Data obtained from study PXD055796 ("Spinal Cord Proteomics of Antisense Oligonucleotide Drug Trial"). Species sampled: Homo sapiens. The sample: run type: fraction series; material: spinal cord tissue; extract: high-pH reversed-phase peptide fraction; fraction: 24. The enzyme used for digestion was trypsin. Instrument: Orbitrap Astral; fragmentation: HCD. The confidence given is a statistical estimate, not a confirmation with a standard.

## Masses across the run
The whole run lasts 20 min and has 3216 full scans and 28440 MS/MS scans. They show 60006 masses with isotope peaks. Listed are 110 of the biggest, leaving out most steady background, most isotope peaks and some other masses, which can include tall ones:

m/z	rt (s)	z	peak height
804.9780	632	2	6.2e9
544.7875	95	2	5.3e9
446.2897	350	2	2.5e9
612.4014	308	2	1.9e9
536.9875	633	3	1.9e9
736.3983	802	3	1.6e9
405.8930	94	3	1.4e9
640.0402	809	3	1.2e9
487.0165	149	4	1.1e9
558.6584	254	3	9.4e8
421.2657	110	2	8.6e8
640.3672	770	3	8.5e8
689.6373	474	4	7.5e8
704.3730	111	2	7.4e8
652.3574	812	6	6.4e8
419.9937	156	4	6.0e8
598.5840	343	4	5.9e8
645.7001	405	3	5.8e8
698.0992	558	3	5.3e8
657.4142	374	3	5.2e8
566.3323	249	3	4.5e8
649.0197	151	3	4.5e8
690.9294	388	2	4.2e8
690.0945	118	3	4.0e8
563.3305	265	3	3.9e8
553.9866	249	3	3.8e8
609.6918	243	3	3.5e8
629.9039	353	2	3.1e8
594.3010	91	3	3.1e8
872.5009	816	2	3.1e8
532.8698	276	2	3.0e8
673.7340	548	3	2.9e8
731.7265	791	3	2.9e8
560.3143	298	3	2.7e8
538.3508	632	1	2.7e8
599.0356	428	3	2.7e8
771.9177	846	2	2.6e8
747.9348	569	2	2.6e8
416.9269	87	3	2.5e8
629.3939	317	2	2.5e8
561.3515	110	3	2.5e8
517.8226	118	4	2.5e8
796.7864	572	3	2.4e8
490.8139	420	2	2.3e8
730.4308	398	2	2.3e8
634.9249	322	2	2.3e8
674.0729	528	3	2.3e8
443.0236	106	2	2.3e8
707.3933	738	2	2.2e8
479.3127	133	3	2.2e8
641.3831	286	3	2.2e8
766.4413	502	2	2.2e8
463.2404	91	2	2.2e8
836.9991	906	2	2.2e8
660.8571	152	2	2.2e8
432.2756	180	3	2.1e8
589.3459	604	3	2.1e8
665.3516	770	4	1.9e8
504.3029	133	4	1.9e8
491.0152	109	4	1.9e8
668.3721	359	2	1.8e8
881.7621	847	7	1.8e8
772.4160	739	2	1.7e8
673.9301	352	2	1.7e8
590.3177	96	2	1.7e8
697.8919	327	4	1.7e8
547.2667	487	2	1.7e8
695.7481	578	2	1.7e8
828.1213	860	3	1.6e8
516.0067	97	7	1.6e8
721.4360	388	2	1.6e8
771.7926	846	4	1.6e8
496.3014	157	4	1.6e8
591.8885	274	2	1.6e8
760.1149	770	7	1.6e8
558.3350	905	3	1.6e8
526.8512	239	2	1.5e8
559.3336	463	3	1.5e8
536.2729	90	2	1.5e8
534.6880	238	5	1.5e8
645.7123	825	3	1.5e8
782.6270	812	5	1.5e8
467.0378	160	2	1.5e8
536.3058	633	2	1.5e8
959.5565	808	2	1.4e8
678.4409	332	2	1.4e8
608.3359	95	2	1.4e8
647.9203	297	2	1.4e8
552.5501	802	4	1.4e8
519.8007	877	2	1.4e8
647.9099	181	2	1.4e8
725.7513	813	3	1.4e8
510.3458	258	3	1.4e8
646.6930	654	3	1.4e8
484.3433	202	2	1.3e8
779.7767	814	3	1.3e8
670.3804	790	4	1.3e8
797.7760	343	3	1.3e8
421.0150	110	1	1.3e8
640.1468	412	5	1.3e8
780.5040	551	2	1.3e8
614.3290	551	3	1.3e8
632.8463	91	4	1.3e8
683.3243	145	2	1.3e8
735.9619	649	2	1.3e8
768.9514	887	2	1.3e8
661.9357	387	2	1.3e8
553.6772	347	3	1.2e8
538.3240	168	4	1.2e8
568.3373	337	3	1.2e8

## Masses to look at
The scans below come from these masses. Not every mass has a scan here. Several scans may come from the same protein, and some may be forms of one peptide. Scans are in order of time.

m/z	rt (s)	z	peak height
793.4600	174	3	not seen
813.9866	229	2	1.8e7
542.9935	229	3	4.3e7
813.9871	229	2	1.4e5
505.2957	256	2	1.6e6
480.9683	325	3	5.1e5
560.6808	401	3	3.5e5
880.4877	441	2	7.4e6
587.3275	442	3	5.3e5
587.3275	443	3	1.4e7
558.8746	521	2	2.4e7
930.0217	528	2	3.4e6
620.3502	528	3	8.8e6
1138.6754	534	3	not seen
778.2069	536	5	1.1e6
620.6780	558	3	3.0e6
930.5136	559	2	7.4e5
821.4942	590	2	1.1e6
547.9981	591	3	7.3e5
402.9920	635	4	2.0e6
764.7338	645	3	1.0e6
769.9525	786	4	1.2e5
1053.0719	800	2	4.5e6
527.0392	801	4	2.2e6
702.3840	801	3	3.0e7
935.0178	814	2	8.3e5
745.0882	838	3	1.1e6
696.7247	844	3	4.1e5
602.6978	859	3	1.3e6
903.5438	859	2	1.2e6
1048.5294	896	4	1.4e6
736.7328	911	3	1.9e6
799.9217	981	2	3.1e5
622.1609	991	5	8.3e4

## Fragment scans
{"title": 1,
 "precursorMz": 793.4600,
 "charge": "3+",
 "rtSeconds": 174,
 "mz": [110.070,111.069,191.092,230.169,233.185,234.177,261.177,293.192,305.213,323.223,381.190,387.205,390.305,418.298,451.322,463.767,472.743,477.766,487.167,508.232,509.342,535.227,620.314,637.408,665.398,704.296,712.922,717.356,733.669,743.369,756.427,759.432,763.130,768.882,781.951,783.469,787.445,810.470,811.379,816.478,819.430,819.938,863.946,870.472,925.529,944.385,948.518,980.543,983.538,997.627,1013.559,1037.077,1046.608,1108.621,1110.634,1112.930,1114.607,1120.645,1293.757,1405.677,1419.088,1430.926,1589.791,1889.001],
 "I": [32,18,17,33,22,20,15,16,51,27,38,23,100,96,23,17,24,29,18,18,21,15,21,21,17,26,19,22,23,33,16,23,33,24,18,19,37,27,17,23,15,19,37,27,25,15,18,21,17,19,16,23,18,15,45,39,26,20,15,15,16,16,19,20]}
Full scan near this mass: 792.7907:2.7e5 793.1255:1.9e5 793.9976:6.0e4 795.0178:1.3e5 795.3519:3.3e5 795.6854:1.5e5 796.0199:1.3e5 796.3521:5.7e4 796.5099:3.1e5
Matched peaks: nothing assigned
ID: no peptide assigned

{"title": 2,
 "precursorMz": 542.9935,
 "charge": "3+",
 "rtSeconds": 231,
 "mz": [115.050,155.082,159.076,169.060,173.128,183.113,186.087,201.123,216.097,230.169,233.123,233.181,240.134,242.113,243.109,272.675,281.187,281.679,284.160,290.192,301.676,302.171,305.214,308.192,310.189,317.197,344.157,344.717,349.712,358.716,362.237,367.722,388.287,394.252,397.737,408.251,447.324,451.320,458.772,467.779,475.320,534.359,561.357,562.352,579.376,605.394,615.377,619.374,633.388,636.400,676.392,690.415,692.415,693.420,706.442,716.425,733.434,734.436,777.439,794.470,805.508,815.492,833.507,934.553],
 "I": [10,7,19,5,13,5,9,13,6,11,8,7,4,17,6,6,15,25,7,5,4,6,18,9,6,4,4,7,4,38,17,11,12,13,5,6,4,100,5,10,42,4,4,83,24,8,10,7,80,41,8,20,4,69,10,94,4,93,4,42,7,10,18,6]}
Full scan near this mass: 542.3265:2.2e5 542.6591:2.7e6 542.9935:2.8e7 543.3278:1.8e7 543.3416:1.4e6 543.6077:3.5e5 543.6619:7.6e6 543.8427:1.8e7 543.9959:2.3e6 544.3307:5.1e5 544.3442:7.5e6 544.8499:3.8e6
Matched peaks: 451.320 = y1 +K(+304.21), 579.376 = y2 +Q, 290.192 = y2^2+, 636.400 = y3 +G, 693.420 = y4 +G, 794.470 = y5 +T, 397.737 = y5^2+, 362.237 = b1 +(+304.21)-G, 475.320 = b2 +L, 562.352 = b3 +S, 633.388 = b4 +A, 734.436 = b5 +T, 833.507 = b6 +V, 934.553 = b7 +T, 281.679 = y2-NH3^2+, 619.374 = y3-NH3, 310.189 = y3-NH3^2+, 676.392 = y4-NH3, 777.439 = y5-NH3, 615.377 = b4-H2O, 716.425 = b5-H2O, 815.492 = b6-H2O, 447.324 = a2, 534.359 = a3, 605.394 = a4, 706.442 = a5, 805.508 = a6, 115.050 = int. GG, 159.076 = int. SA, 173.128 = int. LS-CO, 183.113 = int. LS-H2O, 186.087 = int. GQ, 201.123 = int. LS, 216.097 = int. TGG, 243.109 = int. GGQ, 284.160 = int. TVT-H2O, 302.171 = int. TVT, 344.157 = int. TGGQ, 305.214 = cleaved tag
ID: (+304.21)-GLSATVTGGQK(+304.21)
Match probability: 99%
Source protein: Myelin proteolipid protein (PLP1, P60201)

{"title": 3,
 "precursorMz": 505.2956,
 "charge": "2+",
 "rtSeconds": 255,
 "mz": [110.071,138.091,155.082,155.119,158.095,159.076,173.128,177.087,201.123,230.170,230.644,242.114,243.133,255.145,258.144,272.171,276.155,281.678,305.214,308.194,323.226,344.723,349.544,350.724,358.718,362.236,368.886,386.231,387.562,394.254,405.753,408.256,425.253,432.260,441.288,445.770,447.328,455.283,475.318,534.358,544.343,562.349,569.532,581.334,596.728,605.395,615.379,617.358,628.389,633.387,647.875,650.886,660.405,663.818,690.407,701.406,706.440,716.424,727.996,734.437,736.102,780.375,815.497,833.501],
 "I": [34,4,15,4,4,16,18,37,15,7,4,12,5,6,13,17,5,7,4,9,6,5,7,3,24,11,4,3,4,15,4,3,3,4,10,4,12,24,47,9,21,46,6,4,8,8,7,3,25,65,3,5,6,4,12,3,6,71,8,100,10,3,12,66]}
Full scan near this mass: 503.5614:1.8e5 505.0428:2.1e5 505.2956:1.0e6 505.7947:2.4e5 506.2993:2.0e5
Relative to scan 2, the neutral mass is about 617.38 Da lighter. Shared peaks include scan 2's b1, b2, b3, b4, b5 and b6. Shifted by that mass: that scan's y5 to 177.087 (y2 here).
Matched peaks: 177.087 = y2 +TG, 276.155 = y3 +V, 362.236 = b1 +(+304.21)-G, 475.318 = b2 +L, 562.349 = b3 +S, 633.387 = b4 +A, 734.437 = b5 +T, 833.501 = b6 +V, 159.076 = y2-H2O, 258.144 = y3-H2O, 544.343 = b3-H2O, 615.379 = b4-H2O, 716.424 = b5-H2O, 815.497 = b6-H2O, 447.328 = a2, 534.358 = a3, 605.395 = a4, 706.440 = a5, 173.128 = int. LS-CO, 201.123 = int. LS, 305.214 = cleaved tag
ID: (+304.21)-GLSATVTG
Match probability: 99%
Source protein: Myelin proteolipid protein (PLP1, P60201)

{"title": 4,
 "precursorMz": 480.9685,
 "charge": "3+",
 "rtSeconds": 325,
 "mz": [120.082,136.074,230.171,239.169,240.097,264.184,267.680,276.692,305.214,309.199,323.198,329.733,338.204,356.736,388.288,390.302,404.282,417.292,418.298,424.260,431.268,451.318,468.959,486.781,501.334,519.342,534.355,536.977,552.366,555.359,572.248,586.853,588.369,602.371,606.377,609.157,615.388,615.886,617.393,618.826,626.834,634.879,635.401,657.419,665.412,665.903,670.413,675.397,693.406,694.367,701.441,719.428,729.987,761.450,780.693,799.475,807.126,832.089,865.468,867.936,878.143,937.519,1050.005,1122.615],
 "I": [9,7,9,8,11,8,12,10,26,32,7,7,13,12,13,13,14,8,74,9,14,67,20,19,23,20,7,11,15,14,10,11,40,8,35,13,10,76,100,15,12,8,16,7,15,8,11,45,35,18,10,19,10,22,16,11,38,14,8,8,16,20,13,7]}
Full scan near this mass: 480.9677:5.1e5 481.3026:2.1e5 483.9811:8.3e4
Matched peaks: nothing assigned
ID: unknown

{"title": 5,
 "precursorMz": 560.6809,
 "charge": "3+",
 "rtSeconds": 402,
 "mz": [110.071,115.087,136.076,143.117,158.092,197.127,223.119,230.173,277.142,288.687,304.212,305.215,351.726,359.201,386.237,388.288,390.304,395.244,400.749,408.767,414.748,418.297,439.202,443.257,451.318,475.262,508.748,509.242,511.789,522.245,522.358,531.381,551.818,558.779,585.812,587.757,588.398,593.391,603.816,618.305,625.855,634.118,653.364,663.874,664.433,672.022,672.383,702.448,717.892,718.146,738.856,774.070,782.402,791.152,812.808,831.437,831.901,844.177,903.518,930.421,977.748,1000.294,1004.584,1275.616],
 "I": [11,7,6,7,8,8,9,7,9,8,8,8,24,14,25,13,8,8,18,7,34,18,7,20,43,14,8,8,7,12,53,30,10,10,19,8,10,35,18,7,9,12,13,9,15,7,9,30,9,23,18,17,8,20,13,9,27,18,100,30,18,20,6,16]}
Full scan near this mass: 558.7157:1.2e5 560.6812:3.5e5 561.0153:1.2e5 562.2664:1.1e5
Matched peaks: 451.318 = y1 +K(+304.21), 522.358 = y2 +A, 593.391 = y3 +A, 664.433 = y4 +A, 418.297 = b1 +(+304.21)-I, 531.381 = b2 +I, 588.398 = b3 +G, 702.448 = b5 +GG, 903.518 = b8 +SGG, 288.687 = y3-NH3^2+, 390.304 = a1, 305.215 = cleaved tag
ID: (+304.21)-IIGGGSGGLAAAK(+304.21)
Match probability: 99%
Source protein: Thioredoxin reductase 1, cytoplasmic (TXNRD1, Q16881)

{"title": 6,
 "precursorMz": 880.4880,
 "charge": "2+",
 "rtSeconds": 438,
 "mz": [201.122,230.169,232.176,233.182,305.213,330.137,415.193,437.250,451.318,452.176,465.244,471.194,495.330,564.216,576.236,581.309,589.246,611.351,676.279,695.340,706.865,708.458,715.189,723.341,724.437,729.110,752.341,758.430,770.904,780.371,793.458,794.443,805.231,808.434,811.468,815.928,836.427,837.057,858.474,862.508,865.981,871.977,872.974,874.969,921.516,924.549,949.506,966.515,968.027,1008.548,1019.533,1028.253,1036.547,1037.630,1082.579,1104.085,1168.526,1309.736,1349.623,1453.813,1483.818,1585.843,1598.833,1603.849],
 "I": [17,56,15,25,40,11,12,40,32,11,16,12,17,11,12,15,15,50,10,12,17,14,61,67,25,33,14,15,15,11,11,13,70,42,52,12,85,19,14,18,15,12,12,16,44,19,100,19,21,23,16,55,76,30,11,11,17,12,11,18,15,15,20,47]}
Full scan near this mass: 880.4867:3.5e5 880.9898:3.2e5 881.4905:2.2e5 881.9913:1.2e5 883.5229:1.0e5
Matched peaks: 451.318 = y1 +K(+304.21), 611.351 = y2 +C(+57.02), 724.437 = y3 +I, 811.468 = y4 +S, 924.549 = y5 +L, 1037.630 = y6 +L, 465.244 = b1 +(+304.21)-C(+57.02), 723.341 = b4 +GSN, 836.427 = b5 +L, 949.506 = b6 +L, 1036.547 = b7 +S, 793.458 = y4-H2O, 794.443 = y4-NH3, 1019.533 = b7-NH3, 437.250 = a1, 581.309 = a3, 808.434 = a5, 921.516 = a6, 1008.548 = a7, 871.977 = prec-NH3^2+, 305.213 = cleaved tag
ID: (+304.21)-C(+57.02)GSNLLSIC(+57.02)K(+304.21)
Match probability: 99%
Source protein: Myelin proteolipid protein (PLP1, P60201)

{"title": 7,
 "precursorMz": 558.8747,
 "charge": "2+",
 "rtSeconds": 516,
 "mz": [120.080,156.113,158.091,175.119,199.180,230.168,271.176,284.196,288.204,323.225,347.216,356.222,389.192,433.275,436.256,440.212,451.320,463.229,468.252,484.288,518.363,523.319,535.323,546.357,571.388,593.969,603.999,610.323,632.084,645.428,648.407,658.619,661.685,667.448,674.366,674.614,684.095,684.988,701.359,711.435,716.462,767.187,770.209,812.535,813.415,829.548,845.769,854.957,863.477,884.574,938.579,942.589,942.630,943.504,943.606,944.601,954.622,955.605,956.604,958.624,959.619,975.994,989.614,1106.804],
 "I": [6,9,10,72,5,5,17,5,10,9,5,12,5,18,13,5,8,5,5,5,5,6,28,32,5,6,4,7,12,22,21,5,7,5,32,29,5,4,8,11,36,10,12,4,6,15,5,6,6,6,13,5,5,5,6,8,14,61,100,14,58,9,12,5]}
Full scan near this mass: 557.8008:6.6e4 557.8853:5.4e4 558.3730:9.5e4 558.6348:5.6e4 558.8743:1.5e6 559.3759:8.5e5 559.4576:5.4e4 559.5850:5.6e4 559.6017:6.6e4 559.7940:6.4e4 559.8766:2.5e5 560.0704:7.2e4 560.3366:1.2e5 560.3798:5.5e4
Matched peaks: 175.119 = y1 +R, 288.204 = y2 +L, 571.388 = y5 +VAL, 433.275 = b1 +(+304.21)-Q, 546.357 = b2 +L, 645.428 = b3 +V, 716.462 = b4 +A, 829.548 = b5 +L, 942.630 = b6 +L, 158.091 = y1-NH3, 271.176 = y2-NH3, 667.448 = y6-NH3, 518.363 = a2, 284.196 = int. LVA
ID: (+304.21)-QLVALLR
Match probability: 45%
Close rivals: (+304.21)-QLVALIR [45%]; (+304.21)-QIIGILR [5%]
Source protein: Multiple inositol polyphosphate phosphatase 1 (MINPP1, Q9UNW1) (or a close relative)

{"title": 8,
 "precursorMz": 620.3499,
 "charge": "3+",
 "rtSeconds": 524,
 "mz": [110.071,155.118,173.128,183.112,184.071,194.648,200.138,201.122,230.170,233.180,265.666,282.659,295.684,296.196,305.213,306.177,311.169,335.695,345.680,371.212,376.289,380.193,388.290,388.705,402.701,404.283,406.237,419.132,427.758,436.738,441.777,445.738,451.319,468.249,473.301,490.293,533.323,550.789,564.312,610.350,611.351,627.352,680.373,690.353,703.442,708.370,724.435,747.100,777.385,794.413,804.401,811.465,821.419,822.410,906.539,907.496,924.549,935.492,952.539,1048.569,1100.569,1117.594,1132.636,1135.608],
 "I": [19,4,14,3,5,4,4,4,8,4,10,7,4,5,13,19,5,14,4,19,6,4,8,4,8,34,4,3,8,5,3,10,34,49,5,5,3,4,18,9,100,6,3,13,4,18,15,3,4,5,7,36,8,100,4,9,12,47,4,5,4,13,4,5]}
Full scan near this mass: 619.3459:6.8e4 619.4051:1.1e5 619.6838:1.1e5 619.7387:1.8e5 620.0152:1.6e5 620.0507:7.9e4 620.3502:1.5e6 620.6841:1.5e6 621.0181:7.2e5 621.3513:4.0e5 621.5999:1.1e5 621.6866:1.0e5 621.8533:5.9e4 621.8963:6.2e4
Compared with scan 6, this peptide measures about 99.07 Da heavier. Shared peaks include that scan's y1, y2, y3, y4 and y5. Shifted by that mass: scan 6's b1 to 564.312 (b2 here), b4 to 822.410 (b5 here), b5 to 935.492 (b6 here), b6 to 1048.569 (b7 here), b7 to 1135.608 (b8 here).
Matched peaks: 451.319 = y1 +K(+304.21), 611.351 = y2 +C(+57.02), 306.177 = y2^2+, 724.435 = y3 +I, 811.465 = y4 +S, 406.237 = y4^2+, 924.549 = y5 +L, 404.283 = b1 +(+304.21)-V, 564.312 = b2 +C(+57.02), 708.370 = b4 +GS, 822.410 = b5 +N, 935.492 = b6 +L, 1048.569 = b7 +L, 1135.608 = b8 +S, 906.539 = y5-H2O, 690.353 = b4-H2O, 804.401 = b5-H2O, 1117.594 = b8-H2O, 376.289 = a1, 680.373 = a4, 794.413 = a5, 907.496 = a6, 173.128 = int. LS-CO, 183.112 = int. LS-H2O, 201.122 = int. LS, 419.132 = int. C(+57.02)GSN, 305.213 = cleaved tag
ID: (+304.21)-VC(+57.02)GSNLLSIC(+57.02)K(+304.21)
Match probability: 99%
Source protein: Myelin proteolipid protein (PLP1, P60201)

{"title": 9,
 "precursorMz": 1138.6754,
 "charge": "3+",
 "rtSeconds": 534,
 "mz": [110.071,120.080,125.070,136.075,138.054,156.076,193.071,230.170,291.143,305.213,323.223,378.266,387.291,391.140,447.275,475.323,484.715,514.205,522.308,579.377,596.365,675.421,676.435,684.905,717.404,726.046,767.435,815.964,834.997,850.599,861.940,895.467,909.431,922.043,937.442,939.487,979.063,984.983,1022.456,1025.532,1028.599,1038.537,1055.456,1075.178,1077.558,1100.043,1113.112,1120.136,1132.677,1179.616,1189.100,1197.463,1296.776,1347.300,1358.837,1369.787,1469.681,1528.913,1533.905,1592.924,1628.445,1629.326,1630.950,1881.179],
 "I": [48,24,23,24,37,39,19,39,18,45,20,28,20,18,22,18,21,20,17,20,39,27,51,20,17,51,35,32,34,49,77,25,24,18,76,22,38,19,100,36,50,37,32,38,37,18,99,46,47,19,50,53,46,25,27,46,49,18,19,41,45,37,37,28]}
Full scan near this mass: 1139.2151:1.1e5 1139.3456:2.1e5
Matched peaks: 579.377 = y2 +QK(+304.21), 676.435 = y3 +P, 1358.837 = y6 +SYK(+304.21), 1881.179 = y11, 850.599 = b2 +(+304.21)-LK(+304.21), 596.365 = b5^2+ +PDE, 1533.905 = b9, 767.435 = b9^2+, 1630.950 = b10 +P, 815.964 = b10^2+, 922.043 = b12^2+ +VL, 979.063 = b13^2+ +N, 1028.599 = b14^2+ +V, 1369.787 = b17^2+ +SYK(+304.21), 1132.677 = prec-H2O^3+, 136.075 = imm(Y), 305.213 = cleaved tag
ID: (+304.21)-LK(+304.21)PDEGGEVPVLNVSYK(+304.21)PQK(+304.21)
Match probability: 90%
Source protein: ATP-binding cassette sub-family E member 1 (ABCE1, P61221)

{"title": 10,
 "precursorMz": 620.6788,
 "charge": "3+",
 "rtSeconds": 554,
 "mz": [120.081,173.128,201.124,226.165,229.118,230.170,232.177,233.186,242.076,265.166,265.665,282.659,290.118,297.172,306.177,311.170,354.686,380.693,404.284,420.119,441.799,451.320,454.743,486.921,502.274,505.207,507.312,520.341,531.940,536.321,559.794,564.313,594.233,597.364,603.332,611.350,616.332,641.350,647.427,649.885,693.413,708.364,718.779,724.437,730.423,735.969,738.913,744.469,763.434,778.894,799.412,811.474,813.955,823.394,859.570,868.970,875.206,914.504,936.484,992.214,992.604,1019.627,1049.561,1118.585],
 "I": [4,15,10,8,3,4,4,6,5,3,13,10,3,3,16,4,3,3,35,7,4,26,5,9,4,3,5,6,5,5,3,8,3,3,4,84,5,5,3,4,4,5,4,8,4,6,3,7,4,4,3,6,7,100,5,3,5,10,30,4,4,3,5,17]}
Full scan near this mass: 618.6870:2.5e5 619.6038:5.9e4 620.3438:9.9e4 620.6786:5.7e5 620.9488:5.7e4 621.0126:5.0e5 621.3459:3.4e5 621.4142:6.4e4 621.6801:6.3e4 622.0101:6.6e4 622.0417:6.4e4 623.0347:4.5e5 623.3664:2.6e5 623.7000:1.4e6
Relative to scan 8, the neutral mass is about 0.99 Da heavier. Shared peaks include scan 8's b1, b2, b4, y1, y2, y2^2+, y3 and y4. Moved by the same mass: that scan's b5 to 823.394, b6 to 936.484, b7 to 1049.561.
Matched peaks: 451.320 = y1 +K(+304.21), 226.165 = y1^2+, 611.350 = y2 +C(+57.02), 306.177 = y2^2+, 724.437 = y3 +I, 811.474 = y4 +S, 404.284 = b1 +(+304.21)-V, 564.313 = b2 +C(+57.02), 708.364 = b4 +GS, 823.394 = b5 +N(+0.98), 936.484 = b6 +L, 1049.561 = b7 +L, 1019.627 = y6-H2O, 603.332 = b3-H2O, 1118.585 = b8-H2O, 536.321 = a2, 173.128 = int. LS-CO, 201.124 = int. LS, 229.118 = int. N(+0.98)L, 420.119 = int. C(+57.02)GSN(+0.98)
ID: (+304.21)-VC(+57.02)GSN(+0.98)LLSIC(+57.02)K(+304.21)
Match probability: 99%
Source protein: Myelin proteolipid protein (PLP1, P60201)

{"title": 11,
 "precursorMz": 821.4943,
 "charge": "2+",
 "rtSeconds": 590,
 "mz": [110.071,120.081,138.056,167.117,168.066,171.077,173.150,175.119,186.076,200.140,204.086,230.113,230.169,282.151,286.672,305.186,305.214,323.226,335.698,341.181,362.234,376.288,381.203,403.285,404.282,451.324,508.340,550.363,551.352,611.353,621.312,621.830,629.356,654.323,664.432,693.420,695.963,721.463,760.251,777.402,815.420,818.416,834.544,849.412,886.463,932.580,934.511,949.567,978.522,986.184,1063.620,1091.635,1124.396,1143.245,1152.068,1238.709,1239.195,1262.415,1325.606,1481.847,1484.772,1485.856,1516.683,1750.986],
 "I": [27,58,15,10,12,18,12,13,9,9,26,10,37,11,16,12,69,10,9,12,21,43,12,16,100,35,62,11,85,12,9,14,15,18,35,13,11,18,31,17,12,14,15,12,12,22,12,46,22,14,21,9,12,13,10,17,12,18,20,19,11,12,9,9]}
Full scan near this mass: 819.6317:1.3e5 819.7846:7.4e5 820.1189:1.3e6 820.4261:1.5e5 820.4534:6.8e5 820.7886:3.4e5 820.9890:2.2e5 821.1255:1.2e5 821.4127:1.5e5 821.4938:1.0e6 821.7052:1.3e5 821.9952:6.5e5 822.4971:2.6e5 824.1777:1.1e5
Matched peaks: 451.324 = y1 +K(+304.21), 508.340 = y2 +G, 693.420 = y4 +NA, 1091.635 = y8, 1238.709 = y9 +F, 404.282 = b1 +(+304.21)-V, 551.352 = b2 +F, 664.432 = b3 +L, 721.463 = b4 +G, 834.544 = b5 +L, 949.567 = b6 +D, 1063.620 = b7 +N, 611.353 = y9-NH3^2+, 376.288 = a1, 120.081 = imm(F), 305.214 = cleaved tag
ID: (+304.21)-VFLGLDNAGK(+304.21)
Match probability: 99%
Source protein: Small COPII coat GTPase SAR1A (SAR1A, Q9NR31) (or a close relative)

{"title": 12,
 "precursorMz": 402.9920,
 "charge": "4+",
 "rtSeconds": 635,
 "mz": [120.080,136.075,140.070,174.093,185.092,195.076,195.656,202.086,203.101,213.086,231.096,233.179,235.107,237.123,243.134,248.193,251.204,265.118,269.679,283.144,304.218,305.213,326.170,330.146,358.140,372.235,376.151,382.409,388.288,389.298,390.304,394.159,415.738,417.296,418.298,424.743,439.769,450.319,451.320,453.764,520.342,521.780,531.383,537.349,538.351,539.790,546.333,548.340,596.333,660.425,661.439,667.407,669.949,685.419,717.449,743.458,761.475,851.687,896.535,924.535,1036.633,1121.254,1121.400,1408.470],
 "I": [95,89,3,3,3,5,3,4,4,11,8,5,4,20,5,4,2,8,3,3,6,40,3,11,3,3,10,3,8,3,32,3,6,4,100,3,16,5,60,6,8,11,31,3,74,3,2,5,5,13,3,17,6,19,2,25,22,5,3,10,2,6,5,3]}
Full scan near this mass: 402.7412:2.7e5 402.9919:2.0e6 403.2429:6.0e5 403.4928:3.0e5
Matched peaks: 451.320 = y1 +K(+304.21), 538.351 = y2 +S, 269.679 = y2^2+, 685.419 = y3 +F, 424.743 = y4^2+ +Y, 539.790 = y6^2+ +ET, 596.333 = y7^2+ +I, 418.298 = b1 +(+304.21)-L, 531.383 = b2 +I, 660.425 = b3 +E, 761.475 = b4 +T, 924.535 = b5 +Y, 520.342 = y2-H2O, 667.407 = y3-H2O, 415.738 = y4-H2O^2+, 743.458 = b4-H2O, 390.304 = a1, 896.535 = a5, 203.101 = int. ET-CO, 213.086 = int. ET-H2O, 231.096 = int. ET, 235.107 = int. FS, 237.123 = int. TY-CO, 243.134 = int. IE, 265.118 = int. TY, 376.151 = int. ETY-H2O, 394.159 = int. ETY, 120.080 = imm(F), 136.075 = imm(Y), 305.213 = cleaved tag
ID: (+304.21)-LIETYFSK(+304.21)
Match probability: 99%
Source protein: Myelin proteolipid protein (PLP1, P60201)

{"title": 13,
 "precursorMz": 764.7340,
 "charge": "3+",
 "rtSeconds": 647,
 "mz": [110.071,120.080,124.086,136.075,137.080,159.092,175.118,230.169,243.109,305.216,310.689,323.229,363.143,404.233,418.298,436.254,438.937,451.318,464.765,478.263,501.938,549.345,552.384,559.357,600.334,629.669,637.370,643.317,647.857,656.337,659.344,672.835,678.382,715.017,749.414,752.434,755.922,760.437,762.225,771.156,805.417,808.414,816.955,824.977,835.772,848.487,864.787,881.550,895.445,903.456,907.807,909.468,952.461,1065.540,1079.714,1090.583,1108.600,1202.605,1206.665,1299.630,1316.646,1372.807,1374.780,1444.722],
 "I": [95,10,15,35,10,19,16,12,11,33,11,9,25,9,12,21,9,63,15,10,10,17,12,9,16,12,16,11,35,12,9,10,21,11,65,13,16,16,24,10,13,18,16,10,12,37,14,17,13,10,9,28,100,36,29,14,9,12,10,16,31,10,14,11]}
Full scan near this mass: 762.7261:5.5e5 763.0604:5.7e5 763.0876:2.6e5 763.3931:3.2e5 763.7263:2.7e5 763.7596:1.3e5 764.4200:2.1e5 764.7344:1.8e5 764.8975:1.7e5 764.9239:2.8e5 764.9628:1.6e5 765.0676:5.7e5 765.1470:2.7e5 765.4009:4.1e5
Matched peaks: 175.118 = y1 +R, 808.414 = y6, 895.445 = y7 +S, 952.461 = y8 +G, 1065.540 = y9 +I, 1202.605 = y10 +H, 1316.646 = y11 +N, 1444.722 = y12 +Q, 436.254 = b1 +(+304.21)-M, 549.345 = b2 +I, 678.382 = b3 +E, 749.414 = b4 +A, 848.487 = b5 +V, 1090.583 = b7 +QN, 1299.630 = y11-NH3, 243.109 = int. QN, 110.071 = imm(H), 136.075 = imm(Y), 159.092 = imm(W), 305.216 = cleaved tag, 137.080 = imm(Y) isotope
ID: (+304.21)-MIEAVQNHIGSLNWGYR
Match probability: 99%
Source protein: Thioredoxin reductase 1, cytoplasmic (TXNRD1, Q16881)

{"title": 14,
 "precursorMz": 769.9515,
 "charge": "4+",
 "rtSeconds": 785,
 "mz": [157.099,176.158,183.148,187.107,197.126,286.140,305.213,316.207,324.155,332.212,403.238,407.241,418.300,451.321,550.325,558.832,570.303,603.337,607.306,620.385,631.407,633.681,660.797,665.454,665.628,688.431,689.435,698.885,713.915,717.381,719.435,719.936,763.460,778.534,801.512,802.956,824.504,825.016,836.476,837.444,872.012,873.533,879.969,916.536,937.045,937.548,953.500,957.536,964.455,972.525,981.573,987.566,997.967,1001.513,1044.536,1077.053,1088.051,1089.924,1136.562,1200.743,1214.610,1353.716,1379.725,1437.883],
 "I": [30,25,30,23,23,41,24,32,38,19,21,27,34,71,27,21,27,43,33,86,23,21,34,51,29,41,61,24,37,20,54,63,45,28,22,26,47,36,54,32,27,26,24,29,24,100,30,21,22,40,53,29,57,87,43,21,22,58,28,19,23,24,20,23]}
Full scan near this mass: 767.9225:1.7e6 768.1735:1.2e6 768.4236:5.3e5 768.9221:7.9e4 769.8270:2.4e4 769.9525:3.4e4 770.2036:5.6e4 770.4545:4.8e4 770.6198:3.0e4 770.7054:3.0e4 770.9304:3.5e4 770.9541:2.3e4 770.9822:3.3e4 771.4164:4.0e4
Matched peaks: 451.321 = y1 +K(+304.21), 665.454 = y3 +TL, 778.534 = y4 +L, 620.385 = y8^2+, 1437.883 = y10 +PT, 719.435 = y10^2+, 824.504 = y12^2+ +PL, 937.548 = y14^2+ +PE, 665.628 = y23^4+, 418.300 = b1 +(+304.21)-I, 631.407 = b4 +AAA, 688.431 = b5 +G, 801.512 = b6 +L, 916.536 = b7 +D, 286.140 = int. GLD, 324.155 = int. PEP, 305.213 = cleaved tag, 719.936 = y10^2+ isotope
ID: (+304.21)-IAAAGLDVTSPEPLPTNHPLLTLK(+304.21)
Match probability: 99%
Source protein: Glyoxylate reductase/hydroxypyruvate reductase (GRHPR, Q9UBQ7)

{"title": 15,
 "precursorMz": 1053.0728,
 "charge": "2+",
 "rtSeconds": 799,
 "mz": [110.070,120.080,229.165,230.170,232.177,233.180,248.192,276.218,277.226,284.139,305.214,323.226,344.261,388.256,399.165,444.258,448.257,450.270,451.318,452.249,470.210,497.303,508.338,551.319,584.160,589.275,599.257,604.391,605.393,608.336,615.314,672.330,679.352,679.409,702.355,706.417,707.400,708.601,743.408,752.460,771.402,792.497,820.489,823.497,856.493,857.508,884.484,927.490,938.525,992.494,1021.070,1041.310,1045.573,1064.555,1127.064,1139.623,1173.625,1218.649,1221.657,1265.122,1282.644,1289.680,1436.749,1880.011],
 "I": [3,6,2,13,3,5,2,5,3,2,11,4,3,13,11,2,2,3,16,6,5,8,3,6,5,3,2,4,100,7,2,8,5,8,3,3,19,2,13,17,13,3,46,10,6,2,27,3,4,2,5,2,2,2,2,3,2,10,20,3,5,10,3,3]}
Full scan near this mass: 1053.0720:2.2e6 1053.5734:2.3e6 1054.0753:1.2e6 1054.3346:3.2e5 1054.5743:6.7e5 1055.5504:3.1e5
Matched peaks: 451.318 = y1 +K(+304.21), 508.338 = y2 +G, 605.393 = y3 +P, 752.460 = y4 +F, 823.497 = y5 +A, 938.525 = y6 +N(+0.98), 1221.657 = y8 +PW, 452.249 = b1 +(+304.21)-M(+15.99), 615.314 = b2 +Y, 672.330 = b3 +G, 771.402 = b4 +V, 884.484 = b5 +L, 1282.644 = b8 +PWN(+0.98), 608.336 = b3-CH4SO, 707.400 = b4-CH4SO, 820.489 = b5-CH4SO, 1218.649 = b8-CH4SO, 1289.680 = b9-CH4SO, 1436.749 = b10-CH4SO, 743.408 = a4, 856.493 = a5, 1021.070 = prec-CH4SO^2+, 284.139 = int. PW, 399.165 = int. PWN(+0.98), 120.080 = imm(F), 305.214 = cleaved tag
ID: (+304.21)-M(+15.99)YGVLPWN(+0.98)AFPGK(+304.21)
Match probability: 99%
Source protein: Myelin proteolipid protein (PLP1, P60201)

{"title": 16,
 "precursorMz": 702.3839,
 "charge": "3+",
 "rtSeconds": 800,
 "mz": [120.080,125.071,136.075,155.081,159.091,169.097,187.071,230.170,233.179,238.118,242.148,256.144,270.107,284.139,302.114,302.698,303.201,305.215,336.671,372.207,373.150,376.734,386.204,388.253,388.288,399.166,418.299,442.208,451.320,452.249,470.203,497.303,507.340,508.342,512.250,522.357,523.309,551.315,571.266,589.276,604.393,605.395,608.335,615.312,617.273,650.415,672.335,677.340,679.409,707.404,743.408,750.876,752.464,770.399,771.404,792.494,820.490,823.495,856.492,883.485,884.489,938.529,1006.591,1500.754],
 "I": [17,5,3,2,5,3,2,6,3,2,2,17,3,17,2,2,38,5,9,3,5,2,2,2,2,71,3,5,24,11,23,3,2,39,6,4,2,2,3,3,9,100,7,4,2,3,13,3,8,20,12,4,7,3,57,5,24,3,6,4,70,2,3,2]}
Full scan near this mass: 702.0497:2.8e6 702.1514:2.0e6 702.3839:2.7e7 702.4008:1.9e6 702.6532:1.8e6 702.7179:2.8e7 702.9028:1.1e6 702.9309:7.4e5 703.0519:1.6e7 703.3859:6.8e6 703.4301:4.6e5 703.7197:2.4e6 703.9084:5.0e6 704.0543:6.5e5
The same neutral mass as scan 15, in a different charge state and at about the same time. Recurring here: that scan's b4, b5, y1, y2, y3, y4, y5 and y6.
Matched peaks: 451.320 = y1 +K(+304.21), 508.342 = y2 +G, 605.395 = y3 +P, 303.201 = y3^2+, 752.464 = y4 +F, 376.734 = y4^2+, 823.495 = y5 +A, 938.529 = y6 +N(+0.98), 452.249 = b1 +(+304.21)-M(+15.99), 615.312 = b2 +Y, 672.335 = b3 +G, 771.404 = b4 +V, 884.489 = b5 +L, 1500.754 = b10, 551.315 = b2-CH4SO, 608.335 = b3-CH4SO, 707.404 = b4-CH4SO, 820.490 = b5-CH4SO, 743.408 = a4, 856.492 = a5, 155.081 = int. PG, 187.071 = int. N(+0.98)A, 256.144 = int. PW-CO, 284.139 = int. PW, 302.114 = int. WN(+0.98), 373.150 = int. WN(+0.98)A, 399.166 = int. PWN(+0.98), 470.203 = int. PWN(+0.98)A, 512.250 = int. LPWN(+0.98), 617.273 = int. PWN(+0.98)AF, 120.080 = imm(F), 136.075 = imm(Y), 159.091 = imm(W), 305.215 = cleaved tag
ID: (+304.21)-M(+15.99)YGVLPWN(+0.98)AFPGK(+304.21)
Match probability: 99%
Source protein: Myelin proteolipid protein (PLP1, P60201)

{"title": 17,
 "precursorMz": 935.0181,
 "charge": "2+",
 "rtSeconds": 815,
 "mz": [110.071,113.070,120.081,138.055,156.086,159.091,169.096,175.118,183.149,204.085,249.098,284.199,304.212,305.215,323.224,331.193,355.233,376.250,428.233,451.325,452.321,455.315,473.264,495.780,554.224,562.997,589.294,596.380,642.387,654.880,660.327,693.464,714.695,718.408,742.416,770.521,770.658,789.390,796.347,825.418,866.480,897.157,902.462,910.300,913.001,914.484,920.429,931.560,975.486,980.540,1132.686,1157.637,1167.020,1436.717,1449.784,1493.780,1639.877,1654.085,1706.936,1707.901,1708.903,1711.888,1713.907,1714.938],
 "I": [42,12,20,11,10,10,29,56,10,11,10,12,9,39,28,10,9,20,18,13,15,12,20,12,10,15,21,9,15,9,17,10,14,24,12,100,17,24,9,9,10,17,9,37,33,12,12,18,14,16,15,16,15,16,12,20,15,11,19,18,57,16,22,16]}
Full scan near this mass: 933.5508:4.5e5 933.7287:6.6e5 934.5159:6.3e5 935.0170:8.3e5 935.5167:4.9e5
Matched peaks: 175.118 = y1 +R, 1157.637 = y11, 376.250 = b1 +(+304.21)-A, 980.540 = b7, 596.380 = a3, 120.081 = imm(F), 305.215 = cleaved tag
ID: (+304.21)-AFTSTPALLGLMADR via the M+1 peak
Match probability: 55%
Source protein: Ral guanine nucleotide dissociation stimulator-like 2 (RGL2, O15211), if the peptide is right

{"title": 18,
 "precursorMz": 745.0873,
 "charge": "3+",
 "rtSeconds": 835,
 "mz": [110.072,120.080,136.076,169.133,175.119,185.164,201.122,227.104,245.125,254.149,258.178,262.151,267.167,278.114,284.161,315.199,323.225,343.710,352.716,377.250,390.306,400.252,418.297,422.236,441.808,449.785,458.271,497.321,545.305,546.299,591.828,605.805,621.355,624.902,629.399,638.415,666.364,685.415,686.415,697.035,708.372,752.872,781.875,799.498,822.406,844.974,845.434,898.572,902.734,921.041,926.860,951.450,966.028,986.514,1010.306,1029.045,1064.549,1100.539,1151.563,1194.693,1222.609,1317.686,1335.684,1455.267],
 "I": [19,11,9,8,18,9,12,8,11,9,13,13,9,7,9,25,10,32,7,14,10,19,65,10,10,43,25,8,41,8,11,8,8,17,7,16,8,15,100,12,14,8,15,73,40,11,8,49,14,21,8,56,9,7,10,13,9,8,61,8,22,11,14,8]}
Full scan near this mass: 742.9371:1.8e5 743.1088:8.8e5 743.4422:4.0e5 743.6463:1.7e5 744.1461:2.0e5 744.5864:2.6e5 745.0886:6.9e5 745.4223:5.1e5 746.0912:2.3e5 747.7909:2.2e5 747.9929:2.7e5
Matched peaks: 175.119 = y1 +R, 262.151 = y2 +S, 458.271 = y4 +PV, 545.305 = y5 +S, 708.372 = y6 +Y, 822.406 = y7 +N, 951.450 = y8 +E, 1064.549 = y9 +L, 1151.563 = y10 +S, 1222.609 = y11 +A, 1335.684 = y12 +I, 418.297 = b1 +(+304.21)-L, 629.399 = b3 +PN, 686.415 = b4 +G, 799.498 = b5 +L, 898.572 = b6 +V, 245.125 = y2-NH3, 1317.686 = y12-H2O, 390.306 = a1, 201.122 = int. SL, 278.114 = int. NY, 284.161 = int. SPV, 136.076 = imm(Y)
ID: (+304.21)-LPNGLVIASLENYSPVSR
Match probability: 99%
Source protein: Cytochrome b-c1 complex subunit 2, mitochondrial (UQCRC2, P22695)

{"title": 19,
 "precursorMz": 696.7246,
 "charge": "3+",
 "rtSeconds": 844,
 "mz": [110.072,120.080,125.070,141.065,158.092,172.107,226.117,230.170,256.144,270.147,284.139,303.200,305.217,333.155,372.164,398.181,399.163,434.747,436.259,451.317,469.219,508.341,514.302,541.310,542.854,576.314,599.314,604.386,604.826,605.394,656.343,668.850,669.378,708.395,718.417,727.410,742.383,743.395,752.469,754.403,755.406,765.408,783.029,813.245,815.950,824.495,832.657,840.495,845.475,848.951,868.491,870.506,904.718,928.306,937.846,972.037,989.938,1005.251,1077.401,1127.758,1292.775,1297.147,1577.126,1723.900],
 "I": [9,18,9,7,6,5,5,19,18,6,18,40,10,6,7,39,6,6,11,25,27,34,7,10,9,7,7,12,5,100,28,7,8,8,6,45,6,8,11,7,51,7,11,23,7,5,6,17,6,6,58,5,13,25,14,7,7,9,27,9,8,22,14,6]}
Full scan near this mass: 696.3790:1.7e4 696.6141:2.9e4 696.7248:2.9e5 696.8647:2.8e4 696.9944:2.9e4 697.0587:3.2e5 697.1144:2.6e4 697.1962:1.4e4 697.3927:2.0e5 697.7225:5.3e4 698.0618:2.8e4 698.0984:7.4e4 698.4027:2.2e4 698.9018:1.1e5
Against scan 16, this peptide measures about 16.98 Da lighter. Recurring here: scan 16's y1, y2, y3, y3^2+ and y4.
Matched peaks: 451.317 = y1 +K(+304.21), 508.341 = y2 +G, 605.394 = y3 +P, 303.200 = y3^2+, 752.469 = y4 +F, 436.259 = b1 +(+304.21)-M, 599.314 = b2 +Y, 656.343 = b3 +G, 755.406 = b4 +V, 868.491 = b5 +L, 708.395 = y10-NH3^2+, 727.410 = a4, 840.495 = a5, 333.155 = int. NAF, 372.164 = int. WNA, 398.181 = int. PWN, 469.219 = int. PWNA, 120.080 = imm(F), 305.217 = cleaved tag
ID: (+304.21)-MYGVLPWNAFPGK(+304.21)
Match probability: 99%
Source protein: Myelin proteolipid protein (PLP1, P60201)

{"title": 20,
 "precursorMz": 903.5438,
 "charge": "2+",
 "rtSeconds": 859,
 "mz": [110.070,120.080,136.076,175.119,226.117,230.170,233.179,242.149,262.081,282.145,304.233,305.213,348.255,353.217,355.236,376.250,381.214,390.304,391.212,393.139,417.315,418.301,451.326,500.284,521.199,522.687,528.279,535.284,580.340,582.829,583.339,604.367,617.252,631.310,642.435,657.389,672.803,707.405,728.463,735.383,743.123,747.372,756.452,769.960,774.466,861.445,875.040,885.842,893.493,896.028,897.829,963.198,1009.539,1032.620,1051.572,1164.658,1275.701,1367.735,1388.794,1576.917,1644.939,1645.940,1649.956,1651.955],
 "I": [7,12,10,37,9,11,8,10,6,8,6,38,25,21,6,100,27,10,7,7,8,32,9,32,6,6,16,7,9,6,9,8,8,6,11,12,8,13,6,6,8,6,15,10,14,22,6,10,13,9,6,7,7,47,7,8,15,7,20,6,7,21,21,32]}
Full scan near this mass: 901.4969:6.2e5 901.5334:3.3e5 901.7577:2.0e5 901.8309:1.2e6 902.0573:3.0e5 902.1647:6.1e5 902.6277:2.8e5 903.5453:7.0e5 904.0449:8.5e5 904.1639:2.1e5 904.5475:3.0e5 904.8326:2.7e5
Matched peaks: 175.119 = y1 +R, 642.435 = y5, 1032.620 = y8 +YNL, 1275.701 = y10 +QD, 1388.794 = y11 +L, 418.301 = b1 +(+304.21)-I, 774.466 = b4 +LQD, 1051.572 = b6 +YN, 1164.658 = b7 +L, 756.452 = b4-H2O, 390.304 = a1, 355.236 = int. LQI, 393.139 = int. DYN, 521.199 = int. QDYN, 136.076 = imm(Y), 305.213 = cleaved tag
ID: (+304.21)-ILQDYNLQILLR
Match probability: 99%
Source protein: Vacuolar protein sorting-associated protein 41 homolog (VPS41, P49754)

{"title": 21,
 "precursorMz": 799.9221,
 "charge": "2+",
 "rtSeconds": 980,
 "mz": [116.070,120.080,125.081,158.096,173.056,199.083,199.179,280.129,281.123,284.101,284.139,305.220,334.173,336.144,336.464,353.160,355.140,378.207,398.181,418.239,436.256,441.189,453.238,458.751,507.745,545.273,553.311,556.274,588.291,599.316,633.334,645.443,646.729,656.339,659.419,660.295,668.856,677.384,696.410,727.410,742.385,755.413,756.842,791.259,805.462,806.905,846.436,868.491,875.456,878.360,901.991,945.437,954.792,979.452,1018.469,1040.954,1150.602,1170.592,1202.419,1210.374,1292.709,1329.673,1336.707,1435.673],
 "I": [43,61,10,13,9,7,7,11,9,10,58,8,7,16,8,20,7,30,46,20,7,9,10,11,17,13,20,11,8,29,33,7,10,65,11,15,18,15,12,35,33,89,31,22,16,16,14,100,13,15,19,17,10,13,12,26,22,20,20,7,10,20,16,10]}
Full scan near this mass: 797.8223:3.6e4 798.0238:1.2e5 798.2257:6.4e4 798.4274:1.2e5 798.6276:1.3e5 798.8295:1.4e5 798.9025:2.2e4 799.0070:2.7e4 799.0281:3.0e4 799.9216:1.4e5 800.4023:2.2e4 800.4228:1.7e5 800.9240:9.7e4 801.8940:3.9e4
Against scan 19, this peptide measures about 489.32 Da lighter. The peaks in common include scan 19's b1, b2, b3, b4 and b5. Shifted by that mass: scan 19's y3 to 116.070 (y1 here).
Matched peaks: 116.070 = y1 +P, 334.173 = y3 +AF, 436.256 = b1 +(+304.21)-M, 599.316 = b2 +Y, 656.339 = b3 +G, 755.413 = b4 +V, 868.491 = b5 +L, 1336.707 = b9, 727.410 = a4, 398.181 = int. PWN, 120.080 = imm(F)
ID: (+304.21)-MYGVLPWNAFP
Match probability: 99%
Source protein: Myelin proteolipid protein (PLP1, P60201)

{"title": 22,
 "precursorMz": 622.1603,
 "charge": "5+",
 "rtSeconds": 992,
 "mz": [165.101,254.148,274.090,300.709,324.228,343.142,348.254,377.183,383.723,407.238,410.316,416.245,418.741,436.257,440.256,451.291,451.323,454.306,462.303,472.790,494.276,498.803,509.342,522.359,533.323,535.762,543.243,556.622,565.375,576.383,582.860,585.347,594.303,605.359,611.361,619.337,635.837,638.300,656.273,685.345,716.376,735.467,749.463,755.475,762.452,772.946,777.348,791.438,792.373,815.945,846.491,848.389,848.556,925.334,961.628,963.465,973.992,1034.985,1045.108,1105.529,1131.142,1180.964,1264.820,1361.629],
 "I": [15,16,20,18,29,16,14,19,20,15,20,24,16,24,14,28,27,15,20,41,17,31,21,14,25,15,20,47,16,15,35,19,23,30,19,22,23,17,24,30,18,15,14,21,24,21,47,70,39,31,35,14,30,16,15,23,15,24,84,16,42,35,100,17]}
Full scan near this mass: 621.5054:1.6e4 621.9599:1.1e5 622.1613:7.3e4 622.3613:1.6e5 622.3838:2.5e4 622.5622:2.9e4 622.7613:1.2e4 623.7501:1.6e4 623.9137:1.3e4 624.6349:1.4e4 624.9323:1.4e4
Matched peaks: 451.323 = y1 +K(+304.21), 735.467 = y4 +LGN, 848.556 = y5 +I, 961.628 = y6 +L, 533.323 = b2 +(+304.21)-VE, 605.359 = y3-NH3
ID: (+304.21)-VELNALMTDETISNVPILILGNK(+304.21) via the M+1 peak
Match probability: 60%
Source protein: Small COPII coat GTPase SAR1A (SAR1A, Q9NR31), if the peptide is right

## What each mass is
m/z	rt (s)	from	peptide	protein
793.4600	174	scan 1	unlabelled	-
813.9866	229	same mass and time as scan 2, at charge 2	(+304.21)-GLSATVTGGQK(+304.21)	PLP1
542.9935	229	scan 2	(+304.21)-GLSATVTGGQK(+304.21)	PLP1
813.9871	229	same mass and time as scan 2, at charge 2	(+304.21)-GLSATVTGGQK(+304.21)	PLP1
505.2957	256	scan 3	(+304.21)-GLSATVTG	PLP1
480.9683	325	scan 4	unlabelled	-
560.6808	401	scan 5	(+304.21)-IIGGGSGGLAAAK(+304.21)	TXNRD1
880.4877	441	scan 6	(+304.21)-C(+57.02)GSNLLSIC(+57.02)K(+304.21)	PLP1
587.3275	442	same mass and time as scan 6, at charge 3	(+304.21)-C(+57.02)GSNLLSIC(+57.02)K(+304.21)	PLP1
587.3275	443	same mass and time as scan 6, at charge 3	(+304.21)-C(+57.02)GSNLLSIC(+57.02)K(+304.21)	PLP1
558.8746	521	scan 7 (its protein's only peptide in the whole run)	(+304.21)-QLVALLR (I or L uncertain)	MINPP1 (or a close relative) (rests on one peptide)
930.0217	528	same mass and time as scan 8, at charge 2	(+304.21)-VC(+57.02)GSNLLSIC(+57.02)K(+304.21)	PLP1
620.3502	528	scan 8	(+304.21)-VC(+57.02)GSNLLSIC(+57.02)K(+304.21)	PLP1
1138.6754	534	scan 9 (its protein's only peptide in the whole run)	(+304.21)-LK(+304.21)PDEGGEVPVLNVSYK(+304.21)PQK(+304.21)	ABCE1 (rests on one peptide)
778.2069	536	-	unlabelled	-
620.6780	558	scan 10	(+304.21)-VC(+57.02)GSN(+0.98)LLSIC(+57.02)K(+304.21)	PLP1
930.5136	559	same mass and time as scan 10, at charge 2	(+304.21)-VC(+57.02)GSN(+0.98)LLSIC(+57.02)K(+304.21)	PLP1
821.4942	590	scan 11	(+304.21)-VFLGLDNAGK(+304.21)	SAR1A (or a close relative)
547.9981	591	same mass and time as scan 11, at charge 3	(+304.21)-VFLGLDNAGK(+304.21)	SAR1A (or a close relative)
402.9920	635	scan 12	(+304.21)-LIETYFSK(+304.21)	PLP1
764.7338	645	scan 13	(+304.21)-MIEAVQNHIGSLNWGYR	TXNRD1
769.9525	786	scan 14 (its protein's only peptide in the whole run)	(+304.21)-IAAAGLDVTSPEPLPTNHPLLTLK(+304.21)	GRHPR (rests on one peptide)
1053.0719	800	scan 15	(+304.21)-M(+15.99)YGVLPWN(+0.98)AFPGK(+304.21)	PLP1
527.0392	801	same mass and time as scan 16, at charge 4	(+304.21)-M(+15.99)YGVLPWN(+0.98)AFPGK(+304.21)	PLP1
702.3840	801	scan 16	(+304.21)-M(+15.99)YGVLPWN(+0.98)AFPGK(+304.21)	PLP1
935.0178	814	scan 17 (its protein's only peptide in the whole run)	(+304.21)-AFTSTPALLGLMADR via the M+1 peak (uncertain)	RGL2, if the peptide is right (rests on one peptide)
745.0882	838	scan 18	(+304.21)-LPNGLVIASLENYSPVSR	UQCRC2
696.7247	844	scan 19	(+304.21)-MYGVLPWNAFPGK(+304.21)	PLP1
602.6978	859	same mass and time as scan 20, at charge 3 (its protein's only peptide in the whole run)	(+304.21)-ILQDYNLQILLR	VPS41 (rests on one peptide)
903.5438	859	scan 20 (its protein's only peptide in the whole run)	(+304.21)-ILQDYNLQILLR	VPS41 (rests on one peptide)
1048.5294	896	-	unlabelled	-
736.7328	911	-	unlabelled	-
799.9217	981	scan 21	(+304.21)-MYGVLPWNAFP	PLP1
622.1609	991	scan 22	(+304.21)-VELNALMTDETISNVPILILGNK(+304.21) via the M+1 peak (uncertain)	SAR1A, if the peptide is right

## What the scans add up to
- Scans 2, 3, 6, 8, 10, 12, 15, 16, 19 and 21: 7 peptides of Myelin proteolipid protein (PLP1, P60201). These scans cover residues 46-53, 112-122 and 206-229 of its 277 residues.
- Scans 5 and 13: 2 peptides of Thioredoxin reductase 1, cytoplasmic (TXNRD1, Q16881). These scans cover residues 167-179 and 251-267 of its 649 residues.